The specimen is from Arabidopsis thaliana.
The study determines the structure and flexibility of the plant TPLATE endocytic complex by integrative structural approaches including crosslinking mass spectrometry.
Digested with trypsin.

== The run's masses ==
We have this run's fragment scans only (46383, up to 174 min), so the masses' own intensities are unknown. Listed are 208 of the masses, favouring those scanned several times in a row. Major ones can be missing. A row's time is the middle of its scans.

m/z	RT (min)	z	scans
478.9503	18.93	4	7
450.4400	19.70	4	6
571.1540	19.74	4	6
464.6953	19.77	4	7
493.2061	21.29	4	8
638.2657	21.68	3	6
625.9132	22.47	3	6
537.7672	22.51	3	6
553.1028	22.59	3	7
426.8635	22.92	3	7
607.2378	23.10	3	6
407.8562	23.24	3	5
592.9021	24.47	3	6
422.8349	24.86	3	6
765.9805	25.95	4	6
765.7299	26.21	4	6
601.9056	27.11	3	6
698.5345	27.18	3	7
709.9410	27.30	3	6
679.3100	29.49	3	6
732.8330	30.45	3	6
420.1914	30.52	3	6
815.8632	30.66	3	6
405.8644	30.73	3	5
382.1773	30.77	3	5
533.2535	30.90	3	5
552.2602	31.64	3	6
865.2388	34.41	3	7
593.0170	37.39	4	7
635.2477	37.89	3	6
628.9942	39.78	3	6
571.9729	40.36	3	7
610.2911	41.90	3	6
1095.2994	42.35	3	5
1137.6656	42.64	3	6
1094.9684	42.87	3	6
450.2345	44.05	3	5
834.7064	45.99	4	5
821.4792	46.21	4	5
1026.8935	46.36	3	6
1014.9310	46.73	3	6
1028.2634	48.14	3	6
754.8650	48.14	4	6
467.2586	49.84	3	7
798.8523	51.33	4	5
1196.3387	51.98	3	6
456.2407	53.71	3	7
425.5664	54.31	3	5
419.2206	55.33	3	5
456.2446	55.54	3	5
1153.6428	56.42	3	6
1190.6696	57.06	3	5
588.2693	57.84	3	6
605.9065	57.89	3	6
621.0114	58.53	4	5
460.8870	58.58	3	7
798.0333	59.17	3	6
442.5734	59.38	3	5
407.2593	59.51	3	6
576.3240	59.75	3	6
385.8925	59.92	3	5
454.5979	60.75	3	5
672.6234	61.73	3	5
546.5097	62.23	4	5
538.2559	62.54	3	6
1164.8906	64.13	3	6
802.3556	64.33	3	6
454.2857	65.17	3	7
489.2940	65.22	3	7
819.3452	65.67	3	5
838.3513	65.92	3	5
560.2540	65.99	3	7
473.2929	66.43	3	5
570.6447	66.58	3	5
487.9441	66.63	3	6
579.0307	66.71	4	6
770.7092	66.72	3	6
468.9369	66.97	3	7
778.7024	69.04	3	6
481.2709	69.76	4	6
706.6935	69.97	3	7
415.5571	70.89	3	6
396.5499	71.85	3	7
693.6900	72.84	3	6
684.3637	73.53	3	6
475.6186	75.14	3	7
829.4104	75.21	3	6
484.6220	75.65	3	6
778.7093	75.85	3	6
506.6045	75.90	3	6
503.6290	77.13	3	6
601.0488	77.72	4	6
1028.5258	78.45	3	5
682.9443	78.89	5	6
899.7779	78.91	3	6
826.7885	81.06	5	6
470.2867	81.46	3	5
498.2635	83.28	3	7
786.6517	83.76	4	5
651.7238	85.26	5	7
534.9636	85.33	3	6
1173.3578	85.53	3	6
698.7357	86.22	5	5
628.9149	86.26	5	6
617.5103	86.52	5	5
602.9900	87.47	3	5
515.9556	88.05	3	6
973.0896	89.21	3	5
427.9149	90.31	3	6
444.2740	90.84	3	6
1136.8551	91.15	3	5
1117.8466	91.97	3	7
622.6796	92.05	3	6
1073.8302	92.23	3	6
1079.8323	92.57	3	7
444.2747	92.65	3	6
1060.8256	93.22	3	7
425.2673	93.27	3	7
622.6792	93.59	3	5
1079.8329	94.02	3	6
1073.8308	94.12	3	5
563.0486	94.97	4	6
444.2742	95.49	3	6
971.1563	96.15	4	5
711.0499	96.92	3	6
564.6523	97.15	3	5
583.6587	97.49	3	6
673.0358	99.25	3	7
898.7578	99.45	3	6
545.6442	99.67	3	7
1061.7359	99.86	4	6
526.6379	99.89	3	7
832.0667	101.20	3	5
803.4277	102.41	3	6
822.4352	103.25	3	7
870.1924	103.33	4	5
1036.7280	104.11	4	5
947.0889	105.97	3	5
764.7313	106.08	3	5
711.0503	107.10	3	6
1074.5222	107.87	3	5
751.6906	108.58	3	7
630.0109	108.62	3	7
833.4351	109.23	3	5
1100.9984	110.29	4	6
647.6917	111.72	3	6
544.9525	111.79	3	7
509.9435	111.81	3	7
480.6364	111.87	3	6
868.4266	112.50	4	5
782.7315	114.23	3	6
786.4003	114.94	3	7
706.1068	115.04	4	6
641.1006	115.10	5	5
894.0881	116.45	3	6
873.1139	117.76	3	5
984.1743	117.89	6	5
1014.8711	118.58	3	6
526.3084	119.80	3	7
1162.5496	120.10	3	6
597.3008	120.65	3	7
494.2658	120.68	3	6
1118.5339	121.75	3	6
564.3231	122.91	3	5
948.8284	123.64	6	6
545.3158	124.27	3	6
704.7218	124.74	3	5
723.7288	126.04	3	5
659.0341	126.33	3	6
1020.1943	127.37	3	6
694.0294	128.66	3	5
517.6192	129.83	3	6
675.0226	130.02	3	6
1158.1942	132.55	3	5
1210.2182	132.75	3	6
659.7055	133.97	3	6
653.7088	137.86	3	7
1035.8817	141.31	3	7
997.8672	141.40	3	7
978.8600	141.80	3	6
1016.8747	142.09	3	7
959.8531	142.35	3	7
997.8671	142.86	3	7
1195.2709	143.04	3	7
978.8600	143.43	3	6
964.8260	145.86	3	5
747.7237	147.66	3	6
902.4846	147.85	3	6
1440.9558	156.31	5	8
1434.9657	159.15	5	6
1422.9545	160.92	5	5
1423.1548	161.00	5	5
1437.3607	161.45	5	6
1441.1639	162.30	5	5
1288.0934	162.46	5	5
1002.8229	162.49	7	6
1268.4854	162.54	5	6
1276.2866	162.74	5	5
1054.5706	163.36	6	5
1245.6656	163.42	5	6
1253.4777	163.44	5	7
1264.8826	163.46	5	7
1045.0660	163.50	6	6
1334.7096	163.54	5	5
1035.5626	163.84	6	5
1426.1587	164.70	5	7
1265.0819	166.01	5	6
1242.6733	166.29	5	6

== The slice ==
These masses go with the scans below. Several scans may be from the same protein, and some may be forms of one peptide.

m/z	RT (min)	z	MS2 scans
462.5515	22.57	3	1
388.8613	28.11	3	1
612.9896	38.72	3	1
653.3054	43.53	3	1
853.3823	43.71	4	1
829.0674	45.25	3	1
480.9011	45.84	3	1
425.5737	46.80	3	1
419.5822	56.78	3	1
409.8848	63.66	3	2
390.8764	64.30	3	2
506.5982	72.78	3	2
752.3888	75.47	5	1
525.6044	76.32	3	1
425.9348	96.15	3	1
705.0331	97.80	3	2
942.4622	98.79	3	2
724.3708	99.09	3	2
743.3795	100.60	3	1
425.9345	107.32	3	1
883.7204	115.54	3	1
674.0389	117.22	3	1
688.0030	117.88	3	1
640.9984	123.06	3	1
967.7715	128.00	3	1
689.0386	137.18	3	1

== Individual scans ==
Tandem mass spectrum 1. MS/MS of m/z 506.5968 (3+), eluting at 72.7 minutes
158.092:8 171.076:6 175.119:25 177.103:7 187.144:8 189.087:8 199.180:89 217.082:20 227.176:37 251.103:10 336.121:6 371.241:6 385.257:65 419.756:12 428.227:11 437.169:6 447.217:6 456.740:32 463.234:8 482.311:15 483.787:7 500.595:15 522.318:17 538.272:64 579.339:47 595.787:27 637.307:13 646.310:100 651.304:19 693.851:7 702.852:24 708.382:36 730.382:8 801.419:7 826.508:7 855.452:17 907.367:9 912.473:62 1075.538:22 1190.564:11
Fragment ions:
175.119 → y1
385.257 → y3
522.318 → y4
579.339 → y5
708.382 → y6
855.452 → y7
428.227 → y7++
912.473 → y8
456.740 → y8++
1075.538 → y9
538.272 → y9++
1190.564 → y10
595.787 → y10++
646.310 → y11++
702.852 → y12++
227.176 → b2
158.092 → y1-NH3
637.307 → y11-H2O++
693.851 → y12-H2O++
199.180 → a2
500.595 → precursor-H2O+++
189.087 → int TD-CO
217.082 → int TD
336.121 → int DYG
437.169 → int TDYG
Likeliest peptide: ILTDYGFEGHPLR [confident, 99%]
From: NADH dehydrogenase [ubiquinone] iron-sulfur protein 3 (NAD9, Q95748)

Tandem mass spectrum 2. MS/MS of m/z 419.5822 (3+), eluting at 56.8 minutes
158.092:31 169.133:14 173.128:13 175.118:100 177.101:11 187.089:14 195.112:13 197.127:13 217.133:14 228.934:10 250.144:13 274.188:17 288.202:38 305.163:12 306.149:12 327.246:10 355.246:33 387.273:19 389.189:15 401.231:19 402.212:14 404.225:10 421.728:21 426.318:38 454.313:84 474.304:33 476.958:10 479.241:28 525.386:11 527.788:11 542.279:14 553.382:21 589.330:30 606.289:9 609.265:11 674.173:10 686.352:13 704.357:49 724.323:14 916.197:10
Fragment ions:
175.118 → y1
274.188 → y2
387.273 → y3
474.304 → y4
589.330 → y5
704.357 → y6
402.212 → y7++
355.246 → b3
454.313 → b4
553.382 → b5
158.092 → y1-NH3
686.352 → y6-H2O
426.318 → a4
525.386 → a5
Likeliest peptide: RVVVVDDSIVR [confident, 99%]
From: Amidophosphoribosyltransferase 1, chloroplastic (ASE1, Q9SI61) (or a close relative)

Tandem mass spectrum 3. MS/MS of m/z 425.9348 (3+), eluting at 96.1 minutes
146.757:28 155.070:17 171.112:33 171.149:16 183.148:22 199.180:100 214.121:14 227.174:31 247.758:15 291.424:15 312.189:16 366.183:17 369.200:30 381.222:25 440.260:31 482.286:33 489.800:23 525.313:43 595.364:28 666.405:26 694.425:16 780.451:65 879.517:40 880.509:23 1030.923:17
Fragment ions:
369.200 → y2
482.286 → y3
595.364 → y4
666.405 → y5
780.451 → y6
879.517 → y7
440.260 → y7++
489.800 → y8++
525.313 → y9++
227.174 → b2
199.180 → a2
171.112 → int AV
214.121 → int VN
Likeliest peptide: LLAVVNALLH[Carbamidomethyl]R [leaning, 75%]
From: Phosphatidylinositol 3-and 4-kinase family protein with FAT domain-containing protein (TRA1A, F4IPJ1), if the peptide is right

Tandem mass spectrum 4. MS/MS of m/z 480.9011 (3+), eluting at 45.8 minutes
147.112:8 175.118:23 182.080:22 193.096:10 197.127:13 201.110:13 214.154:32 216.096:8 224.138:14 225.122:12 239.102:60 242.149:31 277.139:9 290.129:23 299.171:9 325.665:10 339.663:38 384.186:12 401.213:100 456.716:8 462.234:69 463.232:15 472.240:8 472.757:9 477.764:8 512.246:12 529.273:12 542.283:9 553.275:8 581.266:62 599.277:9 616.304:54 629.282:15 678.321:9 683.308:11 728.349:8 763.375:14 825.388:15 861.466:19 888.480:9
Fragment ions:
175.118 → y1
401.213 → y3
201.110 → y3++
529.273 → y4
616.304 → y5
763.375 → y6
216.096 → b3
581.266 → b6
678.321 → b7
339.663 → b7++
825.388 → b8
456.716 → b9++
384.186 → y3-NH3
512.246 → y4-NH3
599.277 → y5-NH3
553.275 → a6
197.127 → int VP
463.232 → int HEVP
Likeliest peptide: GASHEVPFSQPER [confident, 99%]
From: Serine carboxypeptidase-like 45 (SCPL45, Q93Y09)

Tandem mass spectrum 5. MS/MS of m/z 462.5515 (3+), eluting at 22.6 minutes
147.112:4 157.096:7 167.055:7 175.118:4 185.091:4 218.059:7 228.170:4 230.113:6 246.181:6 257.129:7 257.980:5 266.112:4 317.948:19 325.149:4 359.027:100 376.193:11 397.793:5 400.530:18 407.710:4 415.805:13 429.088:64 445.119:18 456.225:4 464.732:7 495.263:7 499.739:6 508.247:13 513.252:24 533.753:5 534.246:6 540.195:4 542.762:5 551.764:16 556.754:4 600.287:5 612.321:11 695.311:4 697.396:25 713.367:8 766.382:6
Fragment ions:
175.118 → y1
376.193 → y3
513.252 → y4
257.129 → y4++
612.321 → y5
713.367 → y6
407.710 → y7++
464.732 → y8++
508.247 → y9++
551.764 → y10++
600.287 → y11++
400.530 → y11+++
499.739 → y9-NH3++
542.762 → y10-H2O++
266.112 → b3-H2O
Likeliest peptide: EGPSSNTTVHSNR [confident, 99%]
From: Transcription factor BIM2 (BIM2, Q9CAA4)

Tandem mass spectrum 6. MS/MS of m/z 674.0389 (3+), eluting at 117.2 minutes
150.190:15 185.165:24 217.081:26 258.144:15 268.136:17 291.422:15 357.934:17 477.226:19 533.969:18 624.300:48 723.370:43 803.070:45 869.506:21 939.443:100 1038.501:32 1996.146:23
Fragment ions:
477.226 → y4
624.300 → y5
723.370 → y6
939.443 → y8
1038.501 → y9
869.506 → b9
185.165 → a2
217.081 → int SE
258.144 → int TGV
Likeliest peptide: VLQTITGVGLVSEVFNESK [fairly confident, 90%]
From: Amidophosphoribosyltransferase 1, chloroplastic (ASE1, Q9SI61)

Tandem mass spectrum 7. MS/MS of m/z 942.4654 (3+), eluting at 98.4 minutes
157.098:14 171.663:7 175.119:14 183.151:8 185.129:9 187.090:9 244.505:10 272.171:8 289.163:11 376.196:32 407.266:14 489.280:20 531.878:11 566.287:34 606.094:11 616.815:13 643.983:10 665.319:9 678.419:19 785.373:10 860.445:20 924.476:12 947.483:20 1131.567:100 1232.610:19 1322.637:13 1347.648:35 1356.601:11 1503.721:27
Fragment ions:
175.119 → y1
289.163 → y2
376.196 → y3
489.280 → y4
860.445 → y7
947.483 → y8
1131.567 → y10
566.287 → y10++
1232.610 → y11
616.815 → y11++
1347.648 → y12
1503.721 → y14
185.129 → b2
678.419 → b7
1322.637 → b12
665.319 → y12-H2O++
157.098 → int GV
407.266 → int PPIV
Likeliest peptide: IASPPIVASC[Carbamidomethyl]YYGVDTPSSEELISNR [fairly confident, 90%]
From: Amidophosphoribosyltransferase 1, chloroplastic (ASE1, Q9SI61)

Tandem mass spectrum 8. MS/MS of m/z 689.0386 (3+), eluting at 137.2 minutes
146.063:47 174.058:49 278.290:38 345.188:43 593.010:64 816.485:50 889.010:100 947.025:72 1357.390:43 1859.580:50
Fragment ions:
816.485 → y8
889.010 → y17++
593.010 → y17+++
174.058 → b1
146.063 → a1
Likeliest peptide: [Acetyl]-MDPTQISHLALDIGGTLIK [tentative, 60%]
From: Pantothenate kinase 1 (PANK1, O80765), if the peptide is right

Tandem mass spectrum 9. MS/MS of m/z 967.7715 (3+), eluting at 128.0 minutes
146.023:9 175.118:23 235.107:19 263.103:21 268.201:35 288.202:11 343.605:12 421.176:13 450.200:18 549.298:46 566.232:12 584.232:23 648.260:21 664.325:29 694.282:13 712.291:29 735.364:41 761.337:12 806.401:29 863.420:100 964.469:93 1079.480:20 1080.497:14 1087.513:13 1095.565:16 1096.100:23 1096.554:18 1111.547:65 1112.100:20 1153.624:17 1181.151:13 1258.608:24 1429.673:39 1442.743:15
Fragment ions:
175.118 → y1
288.202 → y2
549.298 → y5
664.325 → y6
735.364 → y7
806.401 → y8
863.420 → y9
964.469 → y10
1111.547 → y11
1258.608 → y12
1429.673 → y14
263.103 → b2
421.176 → b4
584.232 → b5
712.291 → b6
566.232 → b5-H2O
694.282 → b6-H2O
235.107 → a2
450.200 → int TGYQ
648.260 → int PSSDNF
Likeliest peptide: DFTGYQPSSDNFIGNFFTGAADSSSLR [confident, 99%]
From: Transcription factor bHLH128 (BHLH128, Q8H102)

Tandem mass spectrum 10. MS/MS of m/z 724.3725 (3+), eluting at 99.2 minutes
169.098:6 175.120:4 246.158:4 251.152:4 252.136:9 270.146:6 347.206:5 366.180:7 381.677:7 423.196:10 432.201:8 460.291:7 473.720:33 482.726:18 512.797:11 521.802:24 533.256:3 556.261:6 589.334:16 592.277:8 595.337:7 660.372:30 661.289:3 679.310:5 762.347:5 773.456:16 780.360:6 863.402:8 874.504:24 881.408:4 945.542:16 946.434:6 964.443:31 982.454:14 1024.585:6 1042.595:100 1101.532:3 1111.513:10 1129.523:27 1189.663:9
Fragment ions:
175.120 → y1
246.158 → y2
347.206 → y3
460.291 → y4
589.334 → y5
660.372 → y6
773.456 → y7
874.504 → y8
945.542 → y9
1042.595 → y10
521.802 → y10++
1189.663 → y11
595.337 → y11++
251.152 → b2
366.180 → b3
592.277 → b5
679.310 → b6
780.360 → b7
881.408 → b8
982.454 → b9
1129.523 → b10
1024.585 → y10-H2O
512.797 → y10-H2O++
762.347 → b7-H2O
381.677 → b7-H2O++
863.402 → b8-H2O
432.201 → b8-H2O++
964.443 → b9-H2O
482.726 → b9-H2O++
1111.513 → b10-H2O
556.261 → b10-H2O++
1101.532 → a10
169.098 → int PA
252.136 → int PAT-H2O
270.146 → int PAT
Likeliest peptide: HLDPESTTTFPATLAELTAR [confident, 99%]
From: Phosphatidylinositol 3-and 4-kinase family protein with FAT domain-containing protein (TRA1A, F4IPJ1)

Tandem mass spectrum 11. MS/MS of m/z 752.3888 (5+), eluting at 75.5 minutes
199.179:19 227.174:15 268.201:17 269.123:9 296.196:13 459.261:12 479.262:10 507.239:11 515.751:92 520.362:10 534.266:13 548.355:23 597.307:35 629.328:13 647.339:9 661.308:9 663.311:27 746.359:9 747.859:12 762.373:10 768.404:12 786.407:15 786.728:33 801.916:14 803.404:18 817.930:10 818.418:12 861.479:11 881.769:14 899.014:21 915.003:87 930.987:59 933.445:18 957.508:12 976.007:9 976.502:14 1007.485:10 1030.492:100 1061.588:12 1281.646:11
Fragment ions: none
Likeliest peptide: no confident match

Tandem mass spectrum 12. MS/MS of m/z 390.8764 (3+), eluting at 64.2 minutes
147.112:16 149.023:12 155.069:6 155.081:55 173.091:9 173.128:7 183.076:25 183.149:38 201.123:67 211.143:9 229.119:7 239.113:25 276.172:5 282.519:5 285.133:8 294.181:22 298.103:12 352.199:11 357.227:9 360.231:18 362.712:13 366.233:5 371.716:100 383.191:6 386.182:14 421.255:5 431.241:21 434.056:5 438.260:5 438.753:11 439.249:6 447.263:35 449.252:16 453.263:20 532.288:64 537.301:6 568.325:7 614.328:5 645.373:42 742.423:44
Fragment ions:
147.112 → y1
294.181 → y2
431.241 → y3
532.288 → y4
645.373 → y5
742.423 → y6
371.716 → y6++
276.172 → y2-H2O
362.712 → y6-H2O++
183.076 → b2-H2O
298.103 → b3-H2O
173.091 → a2
183.149 → int LP-CO
201.123 → int DL-CO
211.143 → int LP
229.119 → int DL
239.113 → int TH
285.133 → int HF
352.199 → int ITH
386.182 → int THF
449.252 → int PITH
Likeliest peptide: EADLPITHFK [confident, 99%]
From: Phosphatidylinositol 3-and 4-kinase family protein with FAT domain-containing protein (TRA1A, F4IPJ1)

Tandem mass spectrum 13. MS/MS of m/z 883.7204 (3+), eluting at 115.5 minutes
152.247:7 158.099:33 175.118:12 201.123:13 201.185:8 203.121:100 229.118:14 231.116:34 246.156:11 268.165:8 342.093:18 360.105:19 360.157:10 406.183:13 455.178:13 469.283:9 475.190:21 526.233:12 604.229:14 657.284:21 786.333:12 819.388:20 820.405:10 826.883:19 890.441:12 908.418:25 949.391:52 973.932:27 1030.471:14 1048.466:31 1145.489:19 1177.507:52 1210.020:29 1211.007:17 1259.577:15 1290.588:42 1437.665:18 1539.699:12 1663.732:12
Fragment ions:
175.118 → y1
246.156 → y2
406.183 → y3
657.284 → y5
786.333 → y6
949.391 → y7
1048.466 → y8
1177.507 → y9
1290.588 → y10
1437.665 → y11
826.883 → y13++
908.418 → y14++
973.932 → y15++
1030.471 → y16++
1145.489 → y18++
1210.020 → y19++
1259.577 → y20++
231.116 → b2
360.157 → b3
475.190 → b4
203.121 → a2
201.123 → int VE-CO
229.118 → int VE
342.093 → int EDD-H2O
360.105 → int EDD
526.233 → int YNTF
Likeliest peptide: MVEDDLMYNTFLEVYENHC[Carbamidomethyl]AR [confident, 99%]
From: Phosphatidylinositol 3-and 4-kinase family protein with FAT domain-containing protein (TRA1A, F4IPJ1)

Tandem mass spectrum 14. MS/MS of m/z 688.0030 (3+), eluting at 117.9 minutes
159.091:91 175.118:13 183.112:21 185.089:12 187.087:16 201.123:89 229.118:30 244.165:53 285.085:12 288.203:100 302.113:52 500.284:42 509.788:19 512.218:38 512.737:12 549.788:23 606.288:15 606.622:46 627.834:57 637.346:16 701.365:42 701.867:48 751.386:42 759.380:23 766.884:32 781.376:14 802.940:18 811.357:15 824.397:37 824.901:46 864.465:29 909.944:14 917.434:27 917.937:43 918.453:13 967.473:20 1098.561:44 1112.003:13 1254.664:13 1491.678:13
Fragment ions:
175.118 → y1
288.203 → y2
500.284 → y4
637.346 → y5
751.386 → y6
864.465 → y7
1098.561 → y9
549.788 → y9++
1254.664 → y11
627.834 → y11++
701.365 → y12++
766.884 → y13++
824.397 → y14++
917.434 → y15++
229.118 → b2
512.218 → b4-H2O
201.123 → a2
302.113 → int WD
159.091 → immonium W
701.867 → y12++ isotope
824.901 → y14++ isotope
917.937 → y15++ isotope
Likeliest peptide: EVWDMFGVSFINHPDLR [confident, 99%]
From: NADH dehydrogenase [ubiquinone] iron-sulfur protein 3 (NAD9, Q95748)

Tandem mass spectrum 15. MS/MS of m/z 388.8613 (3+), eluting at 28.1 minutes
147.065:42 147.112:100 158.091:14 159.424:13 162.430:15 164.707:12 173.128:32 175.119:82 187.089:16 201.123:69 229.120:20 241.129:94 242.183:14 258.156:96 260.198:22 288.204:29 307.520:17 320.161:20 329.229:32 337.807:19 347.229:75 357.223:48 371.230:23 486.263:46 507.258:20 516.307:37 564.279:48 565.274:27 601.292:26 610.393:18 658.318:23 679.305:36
Fragment ions:
147.112 → y1
260.198 → y2
347.229 → y3
507.258 → y4
564.279 → y5
679.305 → y6
258.156 → b2
357.223 → b3
486.263 → b4
601.292 → b5
658.318 → b6
241.129 → b2-NH3
329.229 → a3
173.128 → int SI-CO
201.123 → int SI
229.120 → int VE
Likeliest peptide: TRVEDGC[Carbamidomethyl]SIK [confident, 99%]
From: DNA repair RAD52-like protein 1, mitochondrial (RAD52-1, Q9FVV7)

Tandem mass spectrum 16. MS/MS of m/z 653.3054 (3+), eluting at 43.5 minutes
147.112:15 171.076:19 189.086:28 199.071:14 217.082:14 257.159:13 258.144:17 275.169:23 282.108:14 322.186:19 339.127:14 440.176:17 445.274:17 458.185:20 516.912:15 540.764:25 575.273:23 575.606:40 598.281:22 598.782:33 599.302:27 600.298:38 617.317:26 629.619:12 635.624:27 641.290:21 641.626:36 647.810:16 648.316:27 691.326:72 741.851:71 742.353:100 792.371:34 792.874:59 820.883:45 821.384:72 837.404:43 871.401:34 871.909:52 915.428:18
Fragment ions:
147.112 → y1
275.169 → y2
445.274 → y4
617.317 → y6
837.404 → y8
540.764 → y10++
598.281 → y11++
647.810 → y12++
691.326 → y13++
741.851 → y14++
792.371 → y15++
820.883 → y16++
871.401 → y17++
217.082 → b2
257.159 → y2-H2O
258.144 → y2-NH3
599.302 → y6-H2O
600.298 → y6-NH3
199.071 → b2-H2O
458.185 → b5-H2O
189.086 → a2
742.353 → y14++ isotope
792.874 → y15++ isotope
821.384 → y16++ isotope
871.909 → y17++ isotope
Likeliest peptide: ESTGTTSVDDKGYGDAVQK [confident, 99%]
From: DNA repair RAD52-like protein 1, mitochondrial (RAD52-1, Q9FVV7)

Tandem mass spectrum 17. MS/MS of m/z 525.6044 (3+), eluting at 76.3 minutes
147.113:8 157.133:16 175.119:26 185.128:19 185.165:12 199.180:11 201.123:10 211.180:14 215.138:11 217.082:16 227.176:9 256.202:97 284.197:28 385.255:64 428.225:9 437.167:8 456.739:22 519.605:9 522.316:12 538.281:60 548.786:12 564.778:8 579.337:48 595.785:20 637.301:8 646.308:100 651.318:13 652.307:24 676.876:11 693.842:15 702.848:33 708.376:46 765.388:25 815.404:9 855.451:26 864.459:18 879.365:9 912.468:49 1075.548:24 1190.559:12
Compared with scan 1, this peptide measures about 57.02 Da heavier. The peaks in common include that scan's y6, y7, y7++, y8, y8++, y9, y11++ and y12++. Moved by the same mass: that scan's b2 to 284.197.
Fragment ions:
175.119 → y1
385.255 → y3
522.316 → y4
579.337 → y5
708.376 → y6
855.451 → y7
428.225 → y7++
912.468 → y8
456.739 → y8++
1075.548 → y9
646.308 → y11++
702.848 → y12++
284.197 → b2
1190.559 → b10
595.785 → b10++
637.301 → y11-H2O++
693.842 → y12-H2O++
256.202 → a2
519.605 → precursor-H2O+++
215.138 → int LT
217.082 → int TD
437.167 → int TDYG
Likeliest peptide: [Carbamidomethyl]-ILTDYGFEGHPLR [leaning, 80%]
From: NADH dehydrogenase [ubiquinone] iron-sulfur protein 3 (NAD9, Q95748), if the peptide is right

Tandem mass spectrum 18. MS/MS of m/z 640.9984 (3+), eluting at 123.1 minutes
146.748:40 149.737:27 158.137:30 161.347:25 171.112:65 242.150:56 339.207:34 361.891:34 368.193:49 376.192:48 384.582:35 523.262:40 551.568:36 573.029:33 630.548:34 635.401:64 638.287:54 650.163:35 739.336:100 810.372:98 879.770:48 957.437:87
Fragment ions:
376.192 → y3
523.262 → y4
638.287 → y5
739.336 → y6
810.372 → y7
957.437 → y8
171.112 → b2
242.150 → b3
368.193 → int GNPV
Likeliest peptide: GIAIGNPVLEFATDFNSR [fairly confident, 90%]
From: Serine carboxypeptidase-like 45 (SCPL45, Q93Y09)

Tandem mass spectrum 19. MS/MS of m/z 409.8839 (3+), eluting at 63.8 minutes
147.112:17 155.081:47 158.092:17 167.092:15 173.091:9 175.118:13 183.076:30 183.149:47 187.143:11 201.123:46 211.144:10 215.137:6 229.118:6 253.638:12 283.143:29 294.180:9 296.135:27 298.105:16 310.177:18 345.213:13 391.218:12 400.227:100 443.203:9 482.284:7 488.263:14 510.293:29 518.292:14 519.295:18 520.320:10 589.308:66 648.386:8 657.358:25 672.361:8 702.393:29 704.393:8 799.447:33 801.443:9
Relative to scan 12, this peptide measures about 57.02 Da heavier. Shared peaks include that scan's y1 and y2. Moved by the same mass, divided by the ion's charge: scan 12's y3 to 488.263, y4 to 589.308, y5 to 702.393, y6 to 799.447, y6++ to 400.227.
Fragment ions:
147.112 → y1
294.180 → y2
488.263 → y3
589.308 → y4
702.393 → y5
799.447 → y6
400.227 → y6++
391.218 → y6-H2O++
183.076 → b2-H2O
298.105 → b3-H2O
173.091 → a2
183.149 → int LP-CO
187.143 → int IT-CO
201.123 → int DL-CO
211.144 → int LP
215.137 → int IT
229.118 → int DL
296.135 → int TH[Carbamidomethyl]
443.203 → int TH[Carbamidomethyl]F
Likeliest peptide: EADLPITH[Carbamidomethyl]FK [fairly confident, 90%]
From: Phosphatidylinositol 3-and 4-kinase family protein with FAT domain-containing protein (TRA1A, F4IPJ1)

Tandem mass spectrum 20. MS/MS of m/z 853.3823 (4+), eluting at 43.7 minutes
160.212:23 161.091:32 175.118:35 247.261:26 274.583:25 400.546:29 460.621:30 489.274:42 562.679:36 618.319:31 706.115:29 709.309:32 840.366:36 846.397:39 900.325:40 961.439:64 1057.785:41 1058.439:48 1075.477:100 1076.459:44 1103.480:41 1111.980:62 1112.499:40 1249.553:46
Fragment ions:
175.118 → y1
489.274 → y4
618.319 → y5
846.397 → y7
961.439 → y8
1075.477 → y9
1076.459 → b20++
1111.980 → b21++
1058.439 → y9-NH3
1103.480 → b21-NH3++
161.091 → a2
Likeliest peptide: STTENNLHPGSDQPM[Oxidation]HQSSSAINDNNENTVR [leaning, 80%]
From: Phosphatidylinositol 3-and 4-kinase family protein with FAT domain-containing protein (TRA1A, F4IPJ1), if the peptide is right

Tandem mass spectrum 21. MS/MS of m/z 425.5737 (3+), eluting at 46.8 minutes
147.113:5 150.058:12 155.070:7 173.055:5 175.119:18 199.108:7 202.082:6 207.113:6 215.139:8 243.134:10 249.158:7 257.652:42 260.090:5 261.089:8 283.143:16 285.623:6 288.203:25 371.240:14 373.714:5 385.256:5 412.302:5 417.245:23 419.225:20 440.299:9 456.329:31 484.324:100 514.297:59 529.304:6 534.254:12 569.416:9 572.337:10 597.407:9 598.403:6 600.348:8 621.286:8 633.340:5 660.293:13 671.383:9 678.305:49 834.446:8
Fragment ions:
147.113 → y1
419.225 → y4
534.254 → y5
621.286 → y6
678.305 → y7
371.240 → b3
484.324 → b4
597.407 → b5
660.293 → y7-H2O
456.329 → a4
569.416 → a5
260.090 → int GSD
Likeliest peptide: RLTLIGSDGSQK [confident, 99%]
From: Phosphatidylinositol 3-and 4-kinase family protein with FAT domain-containing protein (TRA1A, F4IPJ1)

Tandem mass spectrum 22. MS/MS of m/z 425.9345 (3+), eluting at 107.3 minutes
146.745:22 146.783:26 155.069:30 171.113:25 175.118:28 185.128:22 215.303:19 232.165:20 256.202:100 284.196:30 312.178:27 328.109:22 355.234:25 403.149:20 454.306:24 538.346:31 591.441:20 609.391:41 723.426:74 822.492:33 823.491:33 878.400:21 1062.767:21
Fragment ions:
175.118 → y1
312.178 → y2
538.346 → y4
723.426 → y6
822.492 → y7
171.113 → b1
284.196 → b2
355.234 → b3
454.306 → b4
256.202 → a2
185.128 → int LA
823.491 → y7 isotope
Likeliest peptide: [Carbamidomethyl]-LLAVVNALLHR [fairly confident, 85%]
From: Phosphatidylinositol 3-and 4-kinase family protein with FAT domain-containing protein (TRA1A, F4IPJ1)

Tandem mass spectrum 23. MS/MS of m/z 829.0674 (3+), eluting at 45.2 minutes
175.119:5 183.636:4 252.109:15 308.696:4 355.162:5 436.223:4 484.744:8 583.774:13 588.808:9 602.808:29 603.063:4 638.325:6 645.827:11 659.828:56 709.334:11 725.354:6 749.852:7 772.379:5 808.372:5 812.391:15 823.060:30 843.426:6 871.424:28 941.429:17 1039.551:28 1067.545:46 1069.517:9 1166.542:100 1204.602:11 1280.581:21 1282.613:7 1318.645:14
Fragment ions:
175.119 → y1
1069.517 → y8
1166.542 → y9
583.774 → y9++
1318.645 → b11
659.828 → b11++
823.060 → precursor-NH3+++
Likeliest peptide: YDDPEKRVVSEPIEM[Oxidation]TQEFR with an M+1 precursor [tentative, 40%]
From: NADH dehydrogenase [ubiquinone] iron-sulfur protein 3 (NAD9, Q95748), if the peptide is right

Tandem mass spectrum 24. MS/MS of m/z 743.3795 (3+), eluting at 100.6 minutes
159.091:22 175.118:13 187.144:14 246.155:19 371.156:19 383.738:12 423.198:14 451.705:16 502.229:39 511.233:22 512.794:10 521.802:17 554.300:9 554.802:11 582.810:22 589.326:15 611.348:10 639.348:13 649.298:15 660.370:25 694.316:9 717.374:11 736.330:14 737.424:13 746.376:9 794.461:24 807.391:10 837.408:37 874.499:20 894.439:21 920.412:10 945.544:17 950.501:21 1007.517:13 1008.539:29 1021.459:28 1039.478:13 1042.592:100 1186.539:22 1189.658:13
Fragment ions:
175.118 → y1
246.155 → y2
589.326 → y5
660.370 → y6
874.499 → y8
945.544 → y9
1042.592 → y10
521.802 → y10++
1189.658 → y11
423.198 → b3
649.298 → b5
736.330 → b6
1039.478 → b9
1186.539 → b10
512.794 → y10-H2O++
920.412 → b8-H2O
1021.459 → b9-H2O
511.233 → b9-H2O++
Likeliest peptide: H[Carbamidomethyl]LDPESTTTFPATLAELTAR [tentative, 40%]; or [Carbamidomethyl]-HLDPESTTTFPATLAELTAR [doubtful, 30%]; or HLD[Carbamidomethyl]PESTTTFPATLAELTAR [doubtful, 5%]
These differ only in where the modification sits.
From: Phosphatidylinositol 3-and 4-kinase family protein with FAT domain-containing protein (TRA1A, F4IPJ1), if the peptide is right

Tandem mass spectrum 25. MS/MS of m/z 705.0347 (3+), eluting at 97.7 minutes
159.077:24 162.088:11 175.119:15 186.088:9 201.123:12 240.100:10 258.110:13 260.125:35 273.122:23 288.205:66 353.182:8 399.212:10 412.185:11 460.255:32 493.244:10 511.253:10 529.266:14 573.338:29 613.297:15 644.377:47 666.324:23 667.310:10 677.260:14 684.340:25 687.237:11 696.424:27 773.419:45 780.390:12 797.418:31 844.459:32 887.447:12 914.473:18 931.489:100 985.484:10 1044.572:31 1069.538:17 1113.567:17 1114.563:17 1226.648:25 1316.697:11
Fragment ions:
175.119 → y1
288.205 → y2
460.255 → y4
573.338 → y5
644.377 → y6
773.419 → y7
844.459 → y8
931.489 → y9
1044.572 → y10
1316.697 → y13
258.110 → b2
613.297 → b5
684.340 → b6
797.418 → b7
1069.538 → b10
914.473 → y9-NH3
240.100 → b2-H2O
353.182 → b3-H2O
666.324 → b6-H2O
667.310 → b6-NH3
780.390 → b7-NH3
159.077 → int SA
186.088 → int GQ
201.123 → int IS
273.122 → int SGQ
Likeliest peptide: EQLNQAISGQISAEAIGDLR [confident, 99%]
From: Phosphatidylinositol 3-and 4-kinase family protein with FAT domain-containing protein (TRA1A, F4IPJ1)

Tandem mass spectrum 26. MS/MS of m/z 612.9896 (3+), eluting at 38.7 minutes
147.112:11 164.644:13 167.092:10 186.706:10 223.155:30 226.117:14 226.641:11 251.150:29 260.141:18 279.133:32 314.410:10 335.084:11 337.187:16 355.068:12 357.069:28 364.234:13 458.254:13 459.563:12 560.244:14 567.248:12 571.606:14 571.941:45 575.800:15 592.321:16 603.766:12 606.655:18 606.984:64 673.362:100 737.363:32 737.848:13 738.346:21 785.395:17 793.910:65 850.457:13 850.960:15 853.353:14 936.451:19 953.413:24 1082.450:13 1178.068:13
Fragment ions:
673.362 → y6
337.187 → y6++
458.254 → y8++
737.363 → y13++
793.910 → y14++
850.457 → y15++
251.150 → b2
364.234 → b3
785.395 → y14-NH3++
223.155 → a2
606.984 → precursor-H2O+++
850.960 → y15++ isotope
Likeliest peptide: HIIIESNDNKPVTNSR [leaning, 80%]
From: YTH domain-containing family protein (C24_LOCUS2759, A0A5S9W7C2), if the peptide is right

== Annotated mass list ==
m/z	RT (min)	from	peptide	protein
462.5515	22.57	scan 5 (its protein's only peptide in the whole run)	EGPSSNTTVHSNR	BIM2 (rests on one peptide)
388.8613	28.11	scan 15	TRVEDGC[Carbamidomethyl]SIK	RAD52-1
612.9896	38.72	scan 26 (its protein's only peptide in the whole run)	HIIIESNDNKPVTNSR (uncertain)	YTH domain-containing family protein (A0A5S9W7C2), if the peptide is right (rests on one peptide)
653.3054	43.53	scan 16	ESTGTTSVDDKGYGDAVQK	RAD52-1
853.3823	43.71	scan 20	STTENNLHPGSDQPM[Oxidation]HQSSSAINDNNENTVR (uncertain)	TRA1A, if the peptide is right
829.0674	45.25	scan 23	YDDPEKRVVSEPIEM[Oxidation]TQEFR with an M+1 precursor (only a guess)	NAD9, if the peptide is right
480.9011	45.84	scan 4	GASHEVPFSQPER	SCPL45
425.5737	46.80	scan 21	RLTLIGSDGSQK	TRA1A
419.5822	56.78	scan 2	RVVVVDDSIVR	ASE1 (or a close relative)
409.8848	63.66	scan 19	EADLPITH[Carbamidomethyl]FK	TRA1A
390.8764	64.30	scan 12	EADLPITHFK	TRA1A
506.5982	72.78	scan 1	ILTDYGFEGHPLR	NAD9
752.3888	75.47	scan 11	no label	-
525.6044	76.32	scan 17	[Carbamidomethyl]-ILTDYGFEGHPLR (uncertain)	NAD9, if the peptide is right
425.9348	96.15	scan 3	LLAVVNALLH[Carbamidomethyl]R (uncertain)	TRA1A, if the peptide is right
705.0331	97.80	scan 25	EQLNQAISGQISAEAIGDLR	TRA1A
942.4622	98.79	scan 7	IASPPIVASC[Carbamidomethyl]YYGVDTPSSEELISNR	ASE1
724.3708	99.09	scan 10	HLDPESTTTFPATLAELTAR	TRA1A
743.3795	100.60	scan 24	H[Carbamidomethyl]LDPESTTTFPATLAELTAR (only a guess)	TRA1A, if the peptide is right
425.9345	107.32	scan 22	[Carbamidomethyl]-LLAVVNALLHR	TRA1A
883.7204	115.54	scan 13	MVEDDLMYNTFLEVYENHC[Carbamidomethyl]AR	TRA1A
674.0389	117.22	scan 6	VLQTITGVGLVSEVFNESK	ASE1
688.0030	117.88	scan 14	EVWDMFGVSFINHPDLR	NAD9
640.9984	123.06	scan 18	GIAIGNPVLEFATDFNSR	SCPL45
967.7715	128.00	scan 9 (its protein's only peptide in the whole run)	DFTGYQPSSDNFIGNFFTGAADSSSLR	BHLH128 (rests on one peptide)
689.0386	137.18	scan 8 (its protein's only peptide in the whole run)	[Acetyl]-MDPTQISHLALDIGGTLIK (uncertain)	PANK1, if the peptide is right (rests on one peptide)

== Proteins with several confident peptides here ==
- Scans 1 and 14: 2 peptides of NADH dehydrogenase [ubiquinone] iron-sulfur protein 3 (NAD9, Q95748). These scans cover residues 114-130 and 132-144 of its 190 residues. Scans 17 and 23 may belong here too.
- Scans 2, 6 and 7: 3 peptides of Amidophosphoribosyltransferase 1, chloroplastic (ASE1, Q9SI61). These scans cover residues 131-149, 431-441 and 464-489 of its 566 residues. 1 of the peptides could also come from a close relative.
- Scans 4 and 18: 2 peptides of Serine carboxypeptidase-like 45 (SCPL45, Q93Y09). These scans cover residues 204-221 and 431-443 of its 461 residues.
- Scans 10, 12, 13, 19, 21, 22 and 25: 6 peptides of Phosphatidylinositol 3-and 4-kinase family protein with FAT domain-containing protein (TRA1A, F4IPJ1). These scans cover residues 3346-3356, 3406-3425, 3501-3512, 3568-3588 and 3592-3621 of its 3858 residues. Scans 3, 20 and 24 may belong here too.
- Scans 15 and 16: 2 peptides of DNA repair RAD52-like protein 1, mitochondrial (RAD52-1, Q9FVV7). These scans cover residues 72-81 and 133-151 of its 176 residues.